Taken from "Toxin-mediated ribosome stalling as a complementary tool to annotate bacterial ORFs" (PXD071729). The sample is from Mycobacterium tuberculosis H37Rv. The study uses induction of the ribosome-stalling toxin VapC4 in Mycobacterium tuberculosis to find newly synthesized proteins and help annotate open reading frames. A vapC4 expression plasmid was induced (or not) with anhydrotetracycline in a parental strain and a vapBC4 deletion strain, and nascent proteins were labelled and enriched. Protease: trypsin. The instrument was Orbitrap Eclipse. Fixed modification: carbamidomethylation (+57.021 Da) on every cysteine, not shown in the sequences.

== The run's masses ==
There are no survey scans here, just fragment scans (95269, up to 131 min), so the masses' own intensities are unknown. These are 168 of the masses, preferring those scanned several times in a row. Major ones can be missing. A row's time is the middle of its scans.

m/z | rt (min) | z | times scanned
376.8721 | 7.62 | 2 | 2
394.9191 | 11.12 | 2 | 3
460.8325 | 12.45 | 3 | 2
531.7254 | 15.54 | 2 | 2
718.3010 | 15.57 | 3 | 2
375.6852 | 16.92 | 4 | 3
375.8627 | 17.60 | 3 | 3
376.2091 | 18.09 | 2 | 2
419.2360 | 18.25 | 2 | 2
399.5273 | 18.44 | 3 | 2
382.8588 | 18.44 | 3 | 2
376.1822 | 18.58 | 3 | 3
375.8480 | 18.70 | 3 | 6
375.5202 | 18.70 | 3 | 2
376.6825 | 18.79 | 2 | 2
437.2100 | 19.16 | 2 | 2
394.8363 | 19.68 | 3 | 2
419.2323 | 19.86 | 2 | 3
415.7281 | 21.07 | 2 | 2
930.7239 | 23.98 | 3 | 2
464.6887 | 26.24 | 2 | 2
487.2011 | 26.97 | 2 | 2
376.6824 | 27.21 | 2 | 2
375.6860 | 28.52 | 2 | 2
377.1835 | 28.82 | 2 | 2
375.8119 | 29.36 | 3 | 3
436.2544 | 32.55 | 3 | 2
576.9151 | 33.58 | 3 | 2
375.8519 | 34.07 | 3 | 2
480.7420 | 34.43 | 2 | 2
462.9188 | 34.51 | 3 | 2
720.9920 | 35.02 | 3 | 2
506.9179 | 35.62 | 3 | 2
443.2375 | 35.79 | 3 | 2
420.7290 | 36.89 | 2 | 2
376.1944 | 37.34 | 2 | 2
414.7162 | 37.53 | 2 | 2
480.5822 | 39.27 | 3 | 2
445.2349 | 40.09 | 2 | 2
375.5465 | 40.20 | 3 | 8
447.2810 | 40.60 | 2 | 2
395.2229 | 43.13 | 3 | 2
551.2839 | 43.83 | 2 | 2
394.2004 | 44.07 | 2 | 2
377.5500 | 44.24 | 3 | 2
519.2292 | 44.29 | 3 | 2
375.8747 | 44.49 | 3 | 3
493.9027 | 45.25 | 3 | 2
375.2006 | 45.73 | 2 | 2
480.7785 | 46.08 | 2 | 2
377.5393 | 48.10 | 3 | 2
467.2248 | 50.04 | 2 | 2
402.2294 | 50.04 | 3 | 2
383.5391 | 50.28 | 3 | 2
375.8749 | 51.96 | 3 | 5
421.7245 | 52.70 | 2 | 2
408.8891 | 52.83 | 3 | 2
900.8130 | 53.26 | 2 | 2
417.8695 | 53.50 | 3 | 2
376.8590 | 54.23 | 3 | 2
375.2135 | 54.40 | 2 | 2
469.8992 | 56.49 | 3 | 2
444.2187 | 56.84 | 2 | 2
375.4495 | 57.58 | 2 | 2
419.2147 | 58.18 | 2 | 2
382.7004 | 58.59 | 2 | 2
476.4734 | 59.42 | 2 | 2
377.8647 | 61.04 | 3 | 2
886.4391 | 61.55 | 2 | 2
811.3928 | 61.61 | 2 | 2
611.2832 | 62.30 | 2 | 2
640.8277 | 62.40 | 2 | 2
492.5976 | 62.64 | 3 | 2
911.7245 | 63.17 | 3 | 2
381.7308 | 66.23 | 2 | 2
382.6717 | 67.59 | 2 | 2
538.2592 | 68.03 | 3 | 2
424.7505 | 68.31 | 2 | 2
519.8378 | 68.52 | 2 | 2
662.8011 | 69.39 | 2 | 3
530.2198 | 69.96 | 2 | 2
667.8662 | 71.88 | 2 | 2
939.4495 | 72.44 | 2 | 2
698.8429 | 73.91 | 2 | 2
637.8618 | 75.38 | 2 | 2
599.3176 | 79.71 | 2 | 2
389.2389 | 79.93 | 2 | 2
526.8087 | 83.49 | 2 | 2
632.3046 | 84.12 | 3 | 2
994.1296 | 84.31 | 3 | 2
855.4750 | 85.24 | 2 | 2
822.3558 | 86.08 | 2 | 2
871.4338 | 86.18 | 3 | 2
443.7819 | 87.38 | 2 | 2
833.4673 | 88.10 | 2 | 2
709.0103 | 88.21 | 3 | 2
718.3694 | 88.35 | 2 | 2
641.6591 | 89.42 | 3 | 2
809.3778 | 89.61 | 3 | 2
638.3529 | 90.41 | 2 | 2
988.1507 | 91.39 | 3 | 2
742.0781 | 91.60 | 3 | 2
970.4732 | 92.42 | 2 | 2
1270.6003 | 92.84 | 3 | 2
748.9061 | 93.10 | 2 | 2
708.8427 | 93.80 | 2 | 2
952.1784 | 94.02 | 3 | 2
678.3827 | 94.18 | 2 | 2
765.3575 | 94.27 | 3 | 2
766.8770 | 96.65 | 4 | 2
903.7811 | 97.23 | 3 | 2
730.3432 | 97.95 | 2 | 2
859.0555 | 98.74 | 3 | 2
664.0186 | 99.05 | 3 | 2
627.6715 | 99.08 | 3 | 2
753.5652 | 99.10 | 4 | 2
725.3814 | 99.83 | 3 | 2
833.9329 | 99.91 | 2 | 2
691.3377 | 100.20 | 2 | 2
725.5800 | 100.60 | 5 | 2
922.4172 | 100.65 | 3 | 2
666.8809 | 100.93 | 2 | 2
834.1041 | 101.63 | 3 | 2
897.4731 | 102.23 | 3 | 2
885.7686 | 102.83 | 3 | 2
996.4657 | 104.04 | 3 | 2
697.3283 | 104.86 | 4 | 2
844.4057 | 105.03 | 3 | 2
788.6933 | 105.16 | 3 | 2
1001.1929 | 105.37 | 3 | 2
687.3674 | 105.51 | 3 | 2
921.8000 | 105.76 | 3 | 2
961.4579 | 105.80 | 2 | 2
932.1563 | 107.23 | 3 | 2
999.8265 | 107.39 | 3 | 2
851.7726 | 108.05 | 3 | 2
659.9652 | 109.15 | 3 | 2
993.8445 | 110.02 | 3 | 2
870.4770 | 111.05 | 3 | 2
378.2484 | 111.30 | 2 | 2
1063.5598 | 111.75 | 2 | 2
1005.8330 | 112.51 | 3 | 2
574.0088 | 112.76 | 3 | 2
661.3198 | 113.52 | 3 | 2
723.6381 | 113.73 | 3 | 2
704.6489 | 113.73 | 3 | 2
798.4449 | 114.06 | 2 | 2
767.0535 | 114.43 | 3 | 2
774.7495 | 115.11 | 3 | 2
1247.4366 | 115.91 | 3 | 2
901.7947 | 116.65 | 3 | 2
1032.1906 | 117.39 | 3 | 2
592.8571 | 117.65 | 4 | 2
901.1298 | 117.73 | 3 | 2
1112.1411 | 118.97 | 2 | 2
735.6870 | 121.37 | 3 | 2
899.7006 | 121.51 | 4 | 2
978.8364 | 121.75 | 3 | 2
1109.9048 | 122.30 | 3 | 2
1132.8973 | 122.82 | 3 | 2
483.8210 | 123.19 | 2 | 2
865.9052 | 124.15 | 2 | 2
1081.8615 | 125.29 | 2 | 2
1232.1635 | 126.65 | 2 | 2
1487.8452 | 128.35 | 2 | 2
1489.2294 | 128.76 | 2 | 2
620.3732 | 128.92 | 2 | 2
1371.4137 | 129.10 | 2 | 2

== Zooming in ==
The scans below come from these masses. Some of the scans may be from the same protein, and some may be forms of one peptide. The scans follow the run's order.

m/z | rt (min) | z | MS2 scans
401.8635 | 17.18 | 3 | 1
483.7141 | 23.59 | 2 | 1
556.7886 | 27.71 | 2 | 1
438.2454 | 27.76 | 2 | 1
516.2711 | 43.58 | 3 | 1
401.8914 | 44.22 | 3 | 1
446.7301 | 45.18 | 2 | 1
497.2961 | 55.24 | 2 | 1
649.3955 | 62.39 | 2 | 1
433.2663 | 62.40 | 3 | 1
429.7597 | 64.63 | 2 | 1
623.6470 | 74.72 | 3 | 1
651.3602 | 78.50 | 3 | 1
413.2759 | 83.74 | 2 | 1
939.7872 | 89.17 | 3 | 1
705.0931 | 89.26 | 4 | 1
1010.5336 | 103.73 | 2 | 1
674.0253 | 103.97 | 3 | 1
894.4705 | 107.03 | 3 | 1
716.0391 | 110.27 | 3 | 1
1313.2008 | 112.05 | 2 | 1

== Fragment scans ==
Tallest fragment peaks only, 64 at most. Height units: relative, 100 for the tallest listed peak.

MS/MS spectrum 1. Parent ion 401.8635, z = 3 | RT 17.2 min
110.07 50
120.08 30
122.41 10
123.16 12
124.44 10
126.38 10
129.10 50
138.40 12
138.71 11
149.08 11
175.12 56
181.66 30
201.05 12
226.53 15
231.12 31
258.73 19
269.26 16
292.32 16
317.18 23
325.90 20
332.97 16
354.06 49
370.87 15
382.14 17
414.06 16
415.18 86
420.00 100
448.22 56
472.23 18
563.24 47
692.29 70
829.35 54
Putative peptide: VFKHEDGSER (firm, 99%)
Protein: DNA-directed RNA polymerase subunit beta' (rpoC, P9WGY7)
Fragment matches: y1 = 175.12, y4 = 448.22, y5 = 563.24, y6 = 692.29, y7 = 829.35, y7++ = 415.18, internal HED = 382.14, Imm-H = 110.07, Imm-F = 120.08

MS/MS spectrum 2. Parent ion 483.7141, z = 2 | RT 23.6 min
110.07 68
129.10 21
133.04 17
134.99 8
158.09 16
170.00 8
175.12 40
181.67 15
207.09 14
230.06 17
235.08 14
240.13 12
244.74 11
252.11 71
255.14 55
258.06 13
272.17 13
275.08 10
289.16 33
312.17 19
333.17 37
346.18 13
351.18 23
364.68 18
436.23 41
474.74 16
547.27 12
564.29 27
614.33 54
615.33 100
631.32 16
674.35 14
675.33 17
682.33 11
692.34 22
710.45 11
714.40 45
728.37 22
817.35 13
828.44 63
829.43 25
Putative peptide: CNQQFGGR (firm, 99%)
Protein: Trehalose-binding lipoprotein LpqY (lpqY, P9WGU9)
Fragment matches: y1 = 175.12, y3 = 289.16, y4 = 436.23, y5 = 564.29, y6 = 692.34, b2 = 275.08, y1-NH3 = 158.09, y5-NH3 = 547.27, y6-NH3 = 675.33, b2-NH3 = 258.06, a1 = 133.04

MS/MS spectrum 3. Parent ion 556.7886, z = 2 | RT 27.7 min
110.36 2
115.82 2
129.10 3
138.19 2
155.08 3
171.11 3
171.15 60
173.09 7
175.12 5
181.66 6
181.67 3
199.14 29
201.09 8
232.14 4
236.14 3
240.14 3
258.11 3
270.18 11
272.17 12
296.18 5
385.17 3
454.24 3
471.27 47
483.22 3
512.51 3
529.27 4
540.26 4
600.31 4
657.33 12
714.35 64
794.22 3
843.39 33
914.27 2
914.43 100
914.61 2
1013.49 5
Putative peptide: VVAEGGEPAAGR (firm, 99%)
Protein: DNA-directed RNA polymerase subunit beta' (rpoC, P9WGY7)
Fragment matches: y1 = 175.12, y2 = 232.14, y5 = 471.27, y6 = 600.31, y7 = 657.33, y8 = 714.35, y9 = 843.39, y10 = 914.43, b2 = 199.14, b3 = 270.18, y5-NH3 = 454.24, a2 = 171.15, internal VA = 171.11, internal AE-CO = 173.09, internal AE = 201.09, internal PAA = 240.14

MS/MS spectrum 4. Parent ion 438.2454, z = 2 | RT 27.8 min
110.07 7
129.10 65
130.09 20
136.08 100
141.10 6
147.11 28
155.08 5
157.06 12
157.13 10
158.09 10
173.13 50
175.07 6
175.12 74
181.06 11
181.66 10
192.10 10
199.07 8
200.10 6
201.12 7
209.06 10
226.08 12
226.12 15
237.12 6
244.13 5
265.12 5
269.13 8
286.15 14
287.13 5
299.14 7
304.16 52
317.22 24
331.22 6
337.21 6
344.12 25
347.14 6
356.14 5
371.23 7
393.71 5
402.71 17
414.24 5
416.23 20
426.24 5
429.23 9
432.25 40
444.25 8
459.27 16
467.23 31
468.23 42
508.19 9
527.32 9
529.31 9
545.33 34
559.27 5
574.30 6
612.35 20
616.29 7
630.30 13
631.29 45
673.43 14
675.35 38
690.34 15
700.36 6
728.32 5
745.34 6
Putative peptide: SDKLN(deam)GLK (firm, 99%)
Protein: DNA-directed RNA polymerase subunit beta' (rpoC, P9WGY7)
Fragment matches: y1 = 147.11, y3 = 317.22, y4 = 432.25, y5 = 545.33, y6 = 673.43, y6++ = 337.21, b4 = 444.25, b5 = 559.27, b6 = 616.29, y1-H2O = 129.10, y1-NH3 = 130.09, y4-H2O = 414.24, b4-H2O = 426.24, a2 = 175.07

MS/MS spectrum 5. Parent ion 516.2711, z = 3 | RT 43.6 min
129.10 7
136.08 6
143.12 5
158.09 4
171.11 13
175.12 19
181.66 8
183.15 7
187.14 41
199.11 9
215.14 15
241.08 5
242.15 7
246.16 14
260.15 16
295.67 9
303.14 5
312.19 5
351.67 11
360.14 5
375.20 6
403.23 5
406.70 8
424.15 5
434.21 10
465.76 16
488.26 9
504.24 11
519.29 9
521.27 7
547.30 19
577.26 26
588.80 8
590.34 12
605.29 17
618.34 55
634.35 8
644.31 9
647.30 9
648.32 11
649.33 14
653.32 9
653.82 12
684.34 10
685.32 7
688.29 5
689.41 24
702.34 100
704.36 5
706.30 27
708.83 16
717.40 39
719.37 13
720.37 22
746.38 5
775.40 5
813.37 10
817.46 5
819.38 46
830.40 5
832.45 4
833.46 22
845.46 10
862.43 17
Putative peptide: YRNIAVQPTEEAR (firm, 99%)
Protein: DNA-directed RNA polymerase subunit beta' (rpoC, P9WGY7)
Fragment matches: y1 = 175.12, y2 = 246.16, y3 = 375.20, y4 = 504.24, y5 = 605.29, y5++ = 303.14, y6 = 702.34, y6++ = 351.67, y7 = 830.40, b3 = 434.21, b4 = 547.30, b5 = 618.34, b6 = 717.40, b7 = 845.46, y1-NH3 = 158.09, y6-H2O = 684.34, y6-NH3 = 685.32, y7-NH3 = 813.37, y7-H2O++ = 406.70, a5 = 590.34, a6 = 689.41, a7 = 817.46, internal AV-CO = 143.12, internal AV = 171.11, internal PT = 199.11, internal TEE = 360.14, Imm-Y = 136.08

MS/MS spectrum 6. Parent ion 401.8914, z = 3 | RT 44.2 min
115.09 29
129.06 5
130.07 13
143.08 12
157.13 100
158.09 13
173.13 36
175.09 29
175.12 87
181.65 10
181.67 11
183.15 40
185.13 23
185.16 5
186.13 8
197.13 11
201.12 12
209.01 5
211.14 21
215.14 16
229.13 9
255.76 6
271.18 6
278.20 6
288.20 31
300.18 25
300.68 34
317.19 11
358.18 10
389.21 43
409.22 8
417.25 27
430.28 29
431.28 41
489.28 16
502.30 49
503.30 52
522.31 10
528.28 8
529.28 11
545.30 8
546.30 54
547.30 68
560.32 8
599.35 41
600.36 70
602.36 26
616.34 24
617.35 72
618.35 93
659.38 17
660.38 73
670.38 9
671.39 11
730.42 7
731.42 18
Putative peptide: no reliable match

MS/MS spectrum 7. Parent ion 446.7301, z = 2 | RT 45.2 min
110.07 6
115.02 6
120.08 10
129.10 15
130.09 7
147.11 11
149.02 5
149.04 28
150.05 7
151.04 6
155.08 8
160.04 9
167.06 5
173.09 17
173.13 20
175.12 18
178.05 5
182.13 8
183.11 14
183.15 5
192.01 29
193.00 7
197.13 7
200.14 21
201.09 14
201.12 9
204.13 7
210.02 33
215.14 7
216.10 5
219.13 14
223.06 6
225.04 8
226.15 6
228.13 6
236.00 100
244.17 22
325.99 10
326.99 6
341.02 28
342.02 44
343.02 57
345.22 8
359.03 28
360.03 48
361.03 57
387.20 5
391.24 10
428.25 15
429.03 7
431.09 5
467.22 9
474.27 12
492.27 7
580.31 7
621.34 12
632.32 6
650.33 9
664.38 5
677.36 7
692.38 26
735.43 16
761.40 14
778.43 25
Putative peptide: AEAFEAVR (good, 90%)
Protein: Trehalose-binding lipoprotein LpqY (lpqY, P9WGU9)
Fragment matches: y1 = 175.12, y3 = 345.22, y4 = 474.27, y5 = 621.34, y6 = 692.38, b2 = 201.09, a2 = 173.09, Imm-F = 120.08

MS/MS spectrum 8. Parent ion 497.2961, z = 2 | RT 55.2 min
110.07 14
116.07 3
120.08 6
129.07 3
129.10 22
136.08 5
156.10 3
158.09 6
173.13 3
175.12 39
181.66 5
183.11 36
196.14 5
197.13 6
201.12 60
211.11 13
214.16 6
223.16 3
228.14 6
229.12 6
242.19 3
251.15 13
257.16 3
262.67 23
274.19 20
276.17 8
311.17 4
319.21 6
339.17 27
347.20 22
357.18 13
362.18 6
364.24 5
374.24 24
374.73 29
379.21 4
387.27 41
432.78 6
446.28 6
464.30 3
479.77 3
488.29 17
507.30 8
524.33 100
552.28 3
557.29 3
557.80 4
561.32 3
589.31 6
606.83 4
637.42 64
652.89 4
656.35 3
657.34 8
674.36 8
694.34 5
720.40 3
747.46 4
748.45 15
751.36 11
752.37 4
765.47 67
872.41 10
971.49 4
Putative peptide: EVQIHLVR (firm, 99%)
Protein: DNA-directed RNA polymerase subunit beta' (rpoC, P9WGY7)
Fragment matches: y1 = 175.12, y2 = 274.19, y3 = 387.27, y4 = 524.33, y4++ = 262.67, y5 = 637.42, y5++ = 319.21, y6 = 765.47, y7++ = 432.78, b2 = 229.12, b3 = 357.18, y1-NH3 = 158.09, y2-NH3 = 257.16, y4-NH3 = 507.30, y6-NH3 = 748.45, y6-NH3++ = 374.73, b2-H2O = 211.11, b3-H2O = 339.17, b5-H2O = 589.31, a2 = 201.12, precursor-H2O++ = 488.29, internal IH-CO = 223.16, internal VQ = 228.14, internal IH = 251.15, internal IHL = 364.24, internal QIH = 379.21, Imm-H = 110.07

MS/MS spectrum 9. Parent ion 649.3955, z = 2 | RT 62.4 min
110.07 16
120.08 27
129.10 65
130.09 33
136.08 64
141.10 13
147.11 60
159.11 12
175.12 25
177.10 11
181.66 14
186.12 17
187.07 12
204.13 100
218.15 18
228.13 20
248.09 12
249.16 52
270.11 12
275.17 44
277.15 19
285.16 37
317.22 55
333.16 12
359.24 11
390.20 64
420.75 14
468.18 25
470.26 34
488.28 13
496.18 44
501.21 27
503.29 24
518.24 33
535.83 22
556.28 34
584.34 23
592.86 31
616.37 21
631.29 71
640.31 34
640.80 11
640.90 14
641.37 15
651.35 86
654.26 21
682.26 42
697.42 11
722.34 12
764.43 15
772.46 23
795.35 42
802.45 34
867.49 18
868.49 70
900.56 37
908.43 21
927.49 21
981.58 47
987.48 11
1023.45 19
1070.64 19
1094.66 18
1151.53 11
Putative peptide: LNGLKENVIIGK (firm, 99%)
Protein: DNA-directed RNA polymerase subunit beta' (rpoC, P9WGY7)
Fragment matches: y1 = 147.11, y2 = 204.13, y3 = 317.22, y7 = 772.46, y8 = 900.56, y10++ = 535.83, y11++ = 592.86, b2 = 228.13, b3 = 285.16, b8 = 868.49, b9 = 981.58, b10 = 1094.66, y1-H2O = 129.10, y1-NH3 = 130.09, y2-H2O = 186.12, y11-NH3++ = 584.34
Probable co-eluting peptide: ADGDHWILNGAK/2 at m/z 648.82, with b2 = 187.07, y2 = 218.15, y3 = 275.17, b5 = 496.18, b6 = 682.26, b7 = 795.35, b8 = 908.43

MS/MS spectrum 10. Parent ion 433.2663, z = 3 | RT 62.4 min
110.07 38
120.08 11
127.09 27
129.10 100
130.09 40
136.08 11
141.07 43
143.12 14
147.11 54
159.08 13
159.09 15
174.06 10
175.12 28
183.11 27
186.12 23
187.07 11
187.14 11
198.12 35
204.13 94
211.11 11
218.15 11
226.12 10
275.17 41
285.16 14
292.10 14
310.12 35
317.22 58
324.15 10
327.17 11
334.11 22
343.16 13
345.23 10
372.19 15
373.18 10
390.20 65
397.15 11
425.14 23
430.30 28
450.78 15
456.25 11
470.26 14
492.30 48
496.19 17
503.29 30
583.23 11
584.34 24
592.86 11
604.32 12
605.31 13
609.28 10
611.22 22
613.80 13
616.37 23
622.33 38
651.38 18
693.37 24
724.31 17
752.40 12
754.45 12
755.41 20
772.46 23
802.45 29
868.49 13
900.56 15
The same neutral mass as scan 9, at another charge and at about the same time. The peaks in common include that scan's b3, b8, y1, y2, y3, y7, y8 and y11++.
Putative peptide: LNGLKENVIIGK (firm, 99%)
Protein: DNA-directed RNA polymerase subunit beta' (rpoC, P9WGY7)
Fragment matches: y1 = 147.11, y2 = 204.13, y3 = 317.22, y4 = 430.30, y7 = 772.46, y8 = 900.56, y8++ = 450.78, y11++ = 592.86, b3 = 285.16, b8 = 868.49, y1-H2O = 129.10, y1-NH3 = 130.09, y2-H2O = 186.12, y7-H2O = 754.45, y11-NH3++ = 584.34, b2-NH3 = 211.11, b7-NH3 = 752.40, internal ENV = 343.16, internal KEN = 372.19, internal ENVI = 456.25

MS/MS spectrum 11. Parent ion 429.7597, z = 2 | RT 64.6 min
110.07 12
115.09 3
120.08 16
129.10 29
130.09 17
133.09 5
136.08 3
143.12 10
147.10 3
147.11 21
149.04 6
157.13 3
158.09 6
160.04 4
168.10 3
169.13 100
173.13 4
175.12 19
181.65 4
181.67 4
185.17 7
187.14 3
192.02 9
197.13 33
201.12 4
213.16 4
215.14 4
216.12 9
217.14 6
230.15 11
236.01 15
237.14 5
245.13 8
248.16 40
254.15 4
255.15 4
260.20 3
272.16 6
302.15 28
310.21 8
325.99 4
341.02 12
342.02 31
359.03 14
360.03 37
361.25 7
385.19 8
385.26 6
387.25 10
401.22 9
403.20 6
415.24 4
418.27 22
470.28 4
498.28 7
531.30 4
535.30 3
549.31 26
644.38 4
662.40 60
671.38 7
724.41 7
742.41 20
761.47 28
Putative peptide: PVLMGITK (firm, 99%)
Protein: DNA-directed RNA polymerase subunit beta' (rpoC, P9WGY7)
Fragment matches: y1 = 147.11, y2 = 248.16, y3 = 361.25, y4 = 418.27, y5 = 549.31, y6 = 662.40, y7 = 761.47, b2 = 197.13, b3 = 310.21, b5 = 498.28, y1-H2O = 129.10, y1-NH3 = 130.09, y2-H2O = 230.15, y4-NH3++ = 201.12, y5-H2O = 531.30, y6-H2O = 644.38, a2 = 169.13, internal VL-CO = 185.17, internal IT-CO = 187.14, internal VL = 213.16, internal IT = 215.14, internal LM-CO = 217.14, internal LM = 245.13, internal GIT-H2O = 254.15, internal GIT = 272.16, internal LMG = 302.15, internal VLMG = 401.22, internal MGIT = 403.20, internal LMGI = 415.24

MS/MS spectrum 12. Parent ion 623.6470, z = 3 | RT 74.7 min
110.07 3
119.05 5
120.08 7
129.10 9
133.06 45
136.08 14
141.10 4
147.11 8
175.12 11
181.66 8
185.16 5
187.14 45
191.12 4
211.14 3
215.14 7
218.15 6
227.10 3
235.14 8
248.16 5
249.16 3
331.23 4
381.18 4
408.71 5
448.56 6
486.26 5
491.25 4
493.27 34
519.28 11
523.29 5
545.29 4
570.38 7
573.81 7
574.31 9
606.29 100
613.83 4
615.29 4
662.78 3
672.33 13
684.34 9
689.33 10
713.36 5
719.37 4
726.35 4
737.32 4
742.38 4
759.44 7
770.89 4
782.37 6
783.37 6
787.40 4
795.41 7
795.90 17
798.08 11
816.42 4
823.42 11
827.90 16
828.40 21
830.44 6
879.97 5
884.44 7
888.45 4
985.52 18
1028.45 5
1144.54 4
Putative peptide: no confident match

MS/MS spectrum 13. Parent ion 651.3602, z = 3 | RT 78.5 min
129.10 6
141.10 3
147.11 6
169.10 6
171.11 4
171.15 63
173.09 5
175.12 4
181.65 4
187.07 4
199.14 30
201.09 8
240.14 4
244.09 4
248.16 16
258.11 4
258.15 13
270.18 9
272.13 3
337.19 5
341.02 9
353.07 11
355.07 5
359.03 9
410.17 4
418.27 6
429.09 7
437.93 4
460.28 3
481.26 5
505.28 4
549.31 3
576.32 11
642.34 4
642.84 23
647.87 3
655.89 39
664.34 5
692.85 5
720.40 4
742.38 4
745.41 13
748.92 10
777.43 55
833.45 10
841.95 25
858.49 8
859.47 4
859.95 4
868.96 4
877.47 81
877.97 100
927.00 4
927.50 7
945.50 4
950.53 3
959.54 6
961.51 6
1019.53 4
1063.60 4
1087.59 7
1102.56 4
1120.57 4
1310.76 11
Relative to scan 3, this peptide measures about 839.50 Da heavier. Shared peaks include scan 3's b2 and b3. Shifted by that mass: that scan's y5 to 1310.76 (y13 here).
Putative peptide: VVAEGGEPAAGRPVLMGITK (firm, 99%)
Protein: DNA-directed RNA polymerase subunit beta' (rpoC, P9WGY7)
Fragment matches: y1 = 147.11, y2 = 248.16, y4 = 418.27, y5 = 549.31, y13 = 1310.76, y13++ = 655.89, y15++ = 748.92, y16++ = 777.43, y17++ = 841.95, y18++ = 877.47, y19++ = 927.00, b2 = 199.14, b3 = 270.18, y1-H2O = 129.10, y18-NH3++ = 868.96, a2 = 171.15, internal PA-CO = 141.10, internal PA = 169.10, internal VA = 171.11, internal AE-CO = 173.09, internal EG = 187.07, internal AE = 201.09, internal PAA = 240.14, internal EGG = 244.09, internal AEG = 258.11, y18++ iso1 = 877.97, y19++ iso1 = 927.50
Probable co-eluting peptide: QSGATIADVLAEK/2 at m/z 651.85, with y4 = 460.28, y7 = 745.41, y8 = 858.49, y9 = 959.54

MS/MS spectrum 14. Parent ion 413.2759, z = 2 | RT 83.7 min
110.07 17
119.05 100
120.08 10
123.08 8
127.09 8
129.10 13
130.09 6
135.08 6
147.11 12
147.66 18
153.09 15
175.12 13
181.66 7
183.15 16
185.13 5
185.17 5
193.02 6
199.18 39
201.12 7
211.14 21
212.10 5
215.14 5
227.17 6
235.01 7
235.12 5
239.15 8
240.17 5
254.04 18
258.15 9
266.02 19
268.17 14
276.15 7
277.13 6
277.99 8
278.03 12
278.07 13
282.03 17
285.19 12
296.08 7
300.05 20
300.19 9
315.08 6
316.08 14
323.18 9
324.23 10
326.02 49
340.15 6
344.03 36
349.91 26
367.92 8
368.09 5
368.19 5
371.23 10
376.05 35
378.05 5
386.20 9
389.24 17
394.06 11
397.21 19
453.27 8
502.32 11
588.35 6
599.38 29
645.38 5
Putative peptide: unassigned

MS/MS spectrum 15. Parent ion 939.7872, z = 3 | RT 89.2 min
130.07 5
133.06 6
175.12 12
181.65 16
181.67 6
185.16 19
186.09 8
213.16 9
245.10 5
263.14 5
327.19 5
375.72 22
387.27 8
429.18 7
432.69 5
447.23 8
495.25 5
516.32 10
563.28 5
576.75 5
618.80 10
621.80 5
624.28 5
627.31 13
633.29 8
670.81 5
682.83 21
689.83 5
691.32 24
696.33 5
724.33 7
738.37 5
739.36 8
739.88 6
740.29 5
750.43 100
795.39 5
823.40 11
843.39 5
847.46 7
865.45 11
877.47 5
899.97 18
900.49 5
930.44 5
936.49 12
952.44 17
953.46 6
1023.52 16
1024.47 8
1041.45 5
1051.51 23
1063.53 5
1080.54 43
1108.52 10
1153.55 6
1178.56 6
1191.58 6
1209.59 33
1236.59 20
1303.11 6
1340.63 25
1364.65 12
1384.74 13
Putative peptide: VLSDGDHVEVGQQLMEGSADPHEVLR (firm, 99%)
Protein: DNA-directed RNA polymerase subunit beta' (rpoC, P9WGY7)
Fragment matches: y1 = 175.12, y3 = 387.27, y4 = 516.32, y5++ = 327.19, y6 = 750.43, y6++ = 375.72, y7 = 865.45, y8 = 936.49, y9 = 1023.52, y10 = 1080.54, y11 = 1209.59, y12 = 1340.63, y12++ = 670.81, y24++ = 1303.11, b2 = 213.16, b7 = 724.33, b8 = 823.40, b9 = 952.44, b10 = 1051.51, b11 = 1108.52, b12 = 1236.59, b12++ = 618.80, b13 = 1364.65, b13++ = 682.83, b14++ = 739.36, y7-H2O = 847.46, y10-NH3 = 1063.53, y11-H2O = 1191.58, a2 = 185.16, internal GQ = 186.09

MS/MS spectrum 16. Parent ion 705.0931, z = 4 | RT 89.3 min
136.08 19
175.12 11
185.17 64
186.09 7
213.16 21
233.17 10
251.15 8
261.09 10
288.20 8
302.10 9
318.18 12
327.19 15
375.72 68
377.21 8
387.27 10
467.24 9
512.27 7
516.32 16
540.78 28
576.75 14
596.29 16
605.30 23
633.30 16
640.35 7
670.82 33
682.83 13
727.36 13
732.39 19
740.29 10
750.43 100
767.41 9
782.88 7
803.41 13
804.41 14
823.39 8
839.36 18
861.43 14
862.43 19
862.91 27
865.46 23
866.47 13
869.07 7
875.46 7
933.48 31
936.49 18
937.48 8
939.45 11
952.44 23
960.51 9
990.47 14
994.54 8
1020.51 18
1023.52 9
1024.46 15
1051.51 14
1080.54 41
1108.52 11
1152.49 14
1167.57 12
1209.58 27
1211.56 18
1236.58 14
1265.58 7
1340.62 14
Same neutral mass as scan 15, at another charge and at about the same time. Recurring here: that scan's y6++, y7, y8, y9, y10, y11, y12 and y12++.
Putative peptide: VLSDGDHVEVGQQLMEGSADPHEVLR (firm, 99%)
Protein: DNA-directed RNA polymerase subunit beta' (rpoC, P9WGY7)
Fragment matches: y1 = 175.12, y2 = 288.20, y3 = 387.27, y4 = 516.32, y5++ = 327.19, y6 = 750.43, y6++ = 375.72, y7 = 865.46, y8 = 936.49, y9 = 1023.52, y9++ = 512.27, y10 = 1080.54, y10++ = 540.78, y11 = 1209.58, y11++ = 605.30, y12 = 1340.62, y12++ = 670.82, y13++ = 727.36, y24+++ = 869.07, b2 = 213.16, b8 = 823.39, b9 = 952.44, b10 = 1051.51, b11 = 1108.52, b12 = 1236.58, b13++ = 682.83, b24++ = 1265.58, y5-H2O++ = 318.18, y11-H2O++ = 596.29, y14-NH3++ = 782.88, a2 = 185.17, internal GQ = 186.09, internal ME = 261.09
Probable co-eluting peptide: LFGAPPGYVGYEEGGQLTEK/3 at m/z 704.68, with y3 = 377.21, b7 = 640.35, y7 = 732.39, b8 = 803.41, y8 = 861.43, y9 = 990.47

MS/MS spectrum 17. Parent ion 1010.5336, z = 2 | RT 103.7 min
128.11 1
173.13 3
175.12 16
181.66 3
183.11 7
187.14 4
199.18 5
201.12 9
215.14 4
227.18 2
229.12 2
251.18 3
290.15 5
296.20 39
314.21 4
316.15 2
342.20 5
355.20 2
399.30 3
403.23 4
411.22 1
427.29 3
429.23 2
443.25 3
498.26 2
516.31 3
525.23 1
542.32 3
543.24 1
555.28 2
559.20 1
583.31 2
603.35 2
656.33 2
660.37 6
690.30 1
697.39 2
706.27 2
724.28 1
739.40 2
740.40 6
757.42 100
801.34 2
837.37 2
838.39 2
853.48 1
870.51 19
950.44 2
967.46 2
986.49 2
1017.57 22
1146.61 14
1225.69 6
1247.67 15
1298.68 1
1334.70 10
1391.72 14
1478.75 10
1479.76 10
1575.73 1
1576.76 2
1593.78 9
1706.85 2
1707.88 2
Putative peptide: VTIIDSGSTEFLPGSLIDR (firm, 99%)
Protein: DNA-directed RNA polymerase subunit beta' (rpoC, P9WGY7)
Fragment matches: y1 = 175.12, y2 = 290.15, y3 = 403.23, y4 = 516.31, y5 = 603.35, y6 = 660.37, y7 = 757.42, y8 = 870.51, y9 = 1017.57, y10 = 1146.61, y11 = 1247.67, y12 = 1334.70, y13 = 1391.72, y14 = 1478.75, y15 = 1593.78, y16 = 1706.85, b2 = 201.12, b3 = 314.21, b4 = 427.29, b5 = 542.32, y7-NH3 = 740.40, y8-NH3 = 853.48, y15-NH3 = 1576.76, b2-H2O = 183.11, b3-H2O = 296.20, a2 = 173.13, a4 = 399.30, internal TI-CO = 187.14, internal II-CO = 199.18, internal TI = 215.14, internal II = 227.18, internal ID = 229.12, internal IDS = 316.15, internal IID = 342.20, internal LPGS = 355.20, internal IIDS = 429.23, internal TIID = 443.25, internal PGSLID = 583.31, y14 iso1 = 1479.76

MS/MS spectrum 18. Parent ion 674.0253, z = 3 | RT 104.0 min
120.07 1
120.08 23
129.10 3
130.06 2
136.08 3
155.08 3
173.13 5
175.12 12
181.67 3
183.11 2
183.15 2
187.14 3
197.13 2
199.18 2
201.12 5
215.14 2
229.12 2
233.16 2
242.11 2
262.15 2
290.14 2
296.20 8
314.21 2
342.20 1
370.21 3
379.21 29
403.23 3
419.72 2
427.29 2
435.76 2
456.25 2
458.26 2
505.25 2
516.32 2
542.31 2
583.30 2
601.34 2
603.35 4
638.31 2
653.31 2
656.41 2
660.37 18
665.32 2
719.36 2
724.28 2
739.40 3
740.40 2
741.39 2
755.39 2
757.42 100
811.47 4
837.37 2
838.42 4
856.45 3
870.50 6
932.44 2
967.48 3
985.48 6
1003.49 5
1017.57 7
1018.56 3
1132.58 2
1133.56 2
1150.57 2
The same neutral mass as scan 17, at another charge and at about the same time. Recurring here: that scan's y2, y3, y4, y5, y6, y7, y8 and y9.
Putative peptide: VTIIDSGSTEFLPGSLIDR (firm, 99%)
Protein: DNA-directed RNA polymerase subunit beta' (rpoC, P9WGY7)
Fragment matches: y1 = 175.12, y2 = 290.14, y3 = 403.23, y4 = 516.32, y5 = 603.35, y6 = 660.37, y7 = 757.42, y7++ = 379.21, y8 = 870.50, y8++ = 435.76, y9 = 1017.57, b2 = 201.12, b3 = 314.21, b4 = 427.29, b5 = 542.31, b10 = 1003.49, b11 = 1150.57, y7-H2O = 739.40, y7-NH3 = 740.40, y7-H2O++ = 370.21, b2-H2O = 183.11, b3-H2O = 296.20, b8-H2O = 755.39, b9-H2O = 856.45, b10-H2O = 985.48, a2 = 173.13, internal PG = 155.08, internal TI-CO = 187.14, internal TI-H2O = 197.13, internal TI = 215.14, internal ID = 229.12, internal PGS = 242.11, internal IID = 342.20, Imm-F = 120.08

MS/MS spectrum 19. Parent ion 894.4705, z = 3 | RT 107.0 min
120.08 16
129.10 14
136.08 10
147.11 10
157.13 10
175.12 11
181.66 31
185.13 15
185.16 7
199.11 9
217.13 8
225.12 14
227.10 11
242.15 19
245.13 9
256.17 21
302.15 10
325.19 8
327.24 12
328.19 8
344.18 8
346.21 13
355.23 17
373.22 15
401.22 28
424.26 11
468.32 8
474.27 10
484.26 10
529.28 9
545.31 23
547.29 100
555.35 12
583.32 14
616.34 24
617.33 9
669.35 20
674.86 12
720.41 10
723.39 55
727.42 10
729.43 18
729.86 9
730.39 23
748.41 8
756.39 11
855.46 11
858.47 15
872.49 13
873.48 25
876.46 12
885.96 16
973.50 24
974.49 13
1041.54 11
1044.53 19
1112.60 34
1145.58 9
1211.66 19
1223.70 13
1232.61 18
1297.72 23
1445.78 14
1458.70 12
Putative peptide: LAAVLSPITEIDPESTADELAAQAQK (firm, 99%)
Protein: Trehalose-binding lipoprotein LpqY (lpqY, P9WGU9)
Fragment matches: y1 = 147.11, y3 = 346.21, y4 = 474.27, y5 = 545.31, y6 = 616.34, y7 = 729.43, y8 = 858.47, y9 = 973.50, y10 = 1044.53, y11 = 1145.58, y12 = 1232.61, y14 = 1458.70, y14++ = 729.86, b2 = 185.13, b3 = 256.17, b4 = 355.23, b5 = 468.32, b6 = 555.35, b12 = 1223.70, y1-H2O = 129.10, a2 = 157.13, a4 = 327.24, internal AAV = 242.15, internal ITE = 344.18, internal PITEID = 669.35

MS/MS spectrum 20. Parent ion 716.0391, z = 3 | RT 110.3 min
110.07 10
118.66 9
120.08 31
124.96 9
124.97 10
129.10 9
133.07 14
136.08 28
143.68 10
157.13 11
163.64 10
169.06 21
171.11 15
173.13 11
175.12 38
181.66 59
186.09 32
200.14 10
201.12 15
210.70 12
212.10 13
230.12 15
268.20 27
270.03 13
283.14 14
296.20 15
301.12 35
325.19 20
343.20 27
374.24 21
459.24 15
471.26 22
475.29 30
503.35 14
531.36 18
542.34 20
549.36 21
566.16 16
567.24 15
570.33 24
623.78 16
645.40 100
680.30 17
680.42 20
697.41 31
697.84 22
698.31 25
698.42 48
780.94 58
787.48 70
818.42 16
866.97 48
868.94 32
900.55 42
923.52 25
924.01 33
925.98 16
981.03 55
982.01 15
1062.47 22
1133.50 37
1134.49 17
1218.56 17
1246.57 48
Putative peptide: GQDLGDPEIDALLAAGITQVK + a sodium ion in place of a proton (+21.982 Da) (site open) (tentative, 40%) or anything else (tentative, 60%)
Protein: DNA-directed RNA polymerase subunit beta' (rpoC, P9WGY7), if the peptide is right
Fragment matches: y3 = 374.24, y4 = 475.29, y6 = 645.40, y8 = 787.48, y9 = 900.55, y15++ = 780.94, y17++ = 866.97, y18++ = 923.52, y19++ = 981.03, b2 = 186.09, b3 = 301.12, b12 = 1246.57, y1-H2O = 129.10, y7-H2O = 698.42, b2-NH3 = 169.06, internal ITQ-H2O = 325.19, internal ITQ = 343.20

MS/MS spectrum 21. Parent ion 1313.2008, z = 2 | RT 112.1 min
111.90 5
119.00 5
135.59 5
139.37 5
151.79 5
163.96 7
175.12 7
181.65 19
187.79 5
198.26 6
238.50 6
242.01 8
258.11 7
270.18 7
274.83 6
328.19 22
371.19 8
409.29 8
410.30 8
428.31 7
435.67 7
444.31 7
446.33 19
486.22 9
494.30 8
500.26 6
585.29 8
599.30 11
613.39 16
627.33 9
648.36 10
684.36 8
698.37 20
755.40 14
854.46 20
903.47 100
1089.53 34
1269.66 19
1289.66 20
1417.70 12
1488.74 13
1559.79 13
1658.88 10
Putative peptide: LVDIGEAVGIVAAQSIGEPGTQLTMR (firm, 99%)
Protein: DNA-directed RNA polymerase subunit beta' (rpoC, P9WGY7)
Fragment matches: y1 = 175.12, y5 = 648.36, y8 = 903.47, y10 = 1089.53, y12 = 1289.66, y13 = 1417.70, y14 = 1488.74, y15 = 1559.79, y16 = 1658.88, b3 = 328.19, b6 = 627.33, b7 = 698.37, b9 = 854.46, internal GEA = 258.11, internal IGEA = 371.19

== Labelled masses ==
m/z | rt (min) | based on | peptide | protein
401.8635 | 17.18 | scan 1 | VFKHEDGSER | rpoC
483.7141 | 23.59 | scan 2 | CNQQFGGR | lpqY
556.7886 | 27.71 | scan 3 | VVAEGGEPAAGR | rpoC
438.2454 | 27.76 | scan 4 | SDKLN(deam)GLK | rpoC
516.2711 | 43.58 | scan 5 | YRNIAVQPTEEAR | rpoC
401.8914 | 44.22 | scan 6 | unknown | -
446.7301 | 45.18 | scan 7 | AEAFEAVR | lpqY
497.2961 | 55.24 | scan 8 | EVQIHLVR | rpoC
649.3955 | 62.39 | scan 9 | LNGLKENVIIGK | rpoC
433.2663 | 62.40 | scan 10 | LNGLKENVIIGK | rpoC
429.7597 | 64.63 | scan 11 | PVLMGITK | rpoC
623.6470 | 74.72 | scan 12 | unknown | -
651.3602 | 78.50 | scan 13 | VVAEGGEPAAGRPVLMGITK | rpoC
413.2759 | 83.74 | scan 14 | unknown | -
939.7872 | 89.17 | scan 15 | VLSDGDHVEVGQQLMEGSADPHEVLR | rpoC
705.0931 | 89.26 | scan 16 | VLSDGDHVEVGQQLMEGSADPHEVLR | rpoC
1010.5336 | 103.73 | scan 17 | VTIIDSGSTEFLPGSLIDR | rpoC
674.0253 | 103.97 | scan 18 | VTIIDSGSTEFLPGSLIDR | rpoC
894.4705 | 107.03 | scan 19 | LAAVLSPITEIDPESTADELAAQAQK | lpqY
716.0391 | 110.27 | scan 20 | GQDLGDPEIDALLAAGITQVK and a sodium ion in place of a proton (+21.982 Da), position not fixed by the fragments (only a guess) | rpoC, if the peptide is right
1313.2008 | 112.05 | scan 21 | LVDIGEAVGIVAAQSIGEPGTQLTMR | rpoC

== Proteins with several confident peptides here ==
- Scans 1, 3, 4, 5, 8, 9, 10, 11, 13, 15, 16, 17, 18 and 21: 11 peptides of DNA-directed RNA polymerase subunit beta' (rpoC, P9WGY7). These scans cover residues 988-1013, 1088-1123, 1129-1136, 1165-1183, 1193-1212, 1242-1256 and 1267-1279 of its 1316 residues. Scan 20 may belong here too.
- Scans 2, 7 and 19: 3 peptides of Trehalose-binding lipoprotein LpqY (lpqY, P9WGU9). These scans cover residues 54-61, 364-371 and 434-459 of its 468 residues.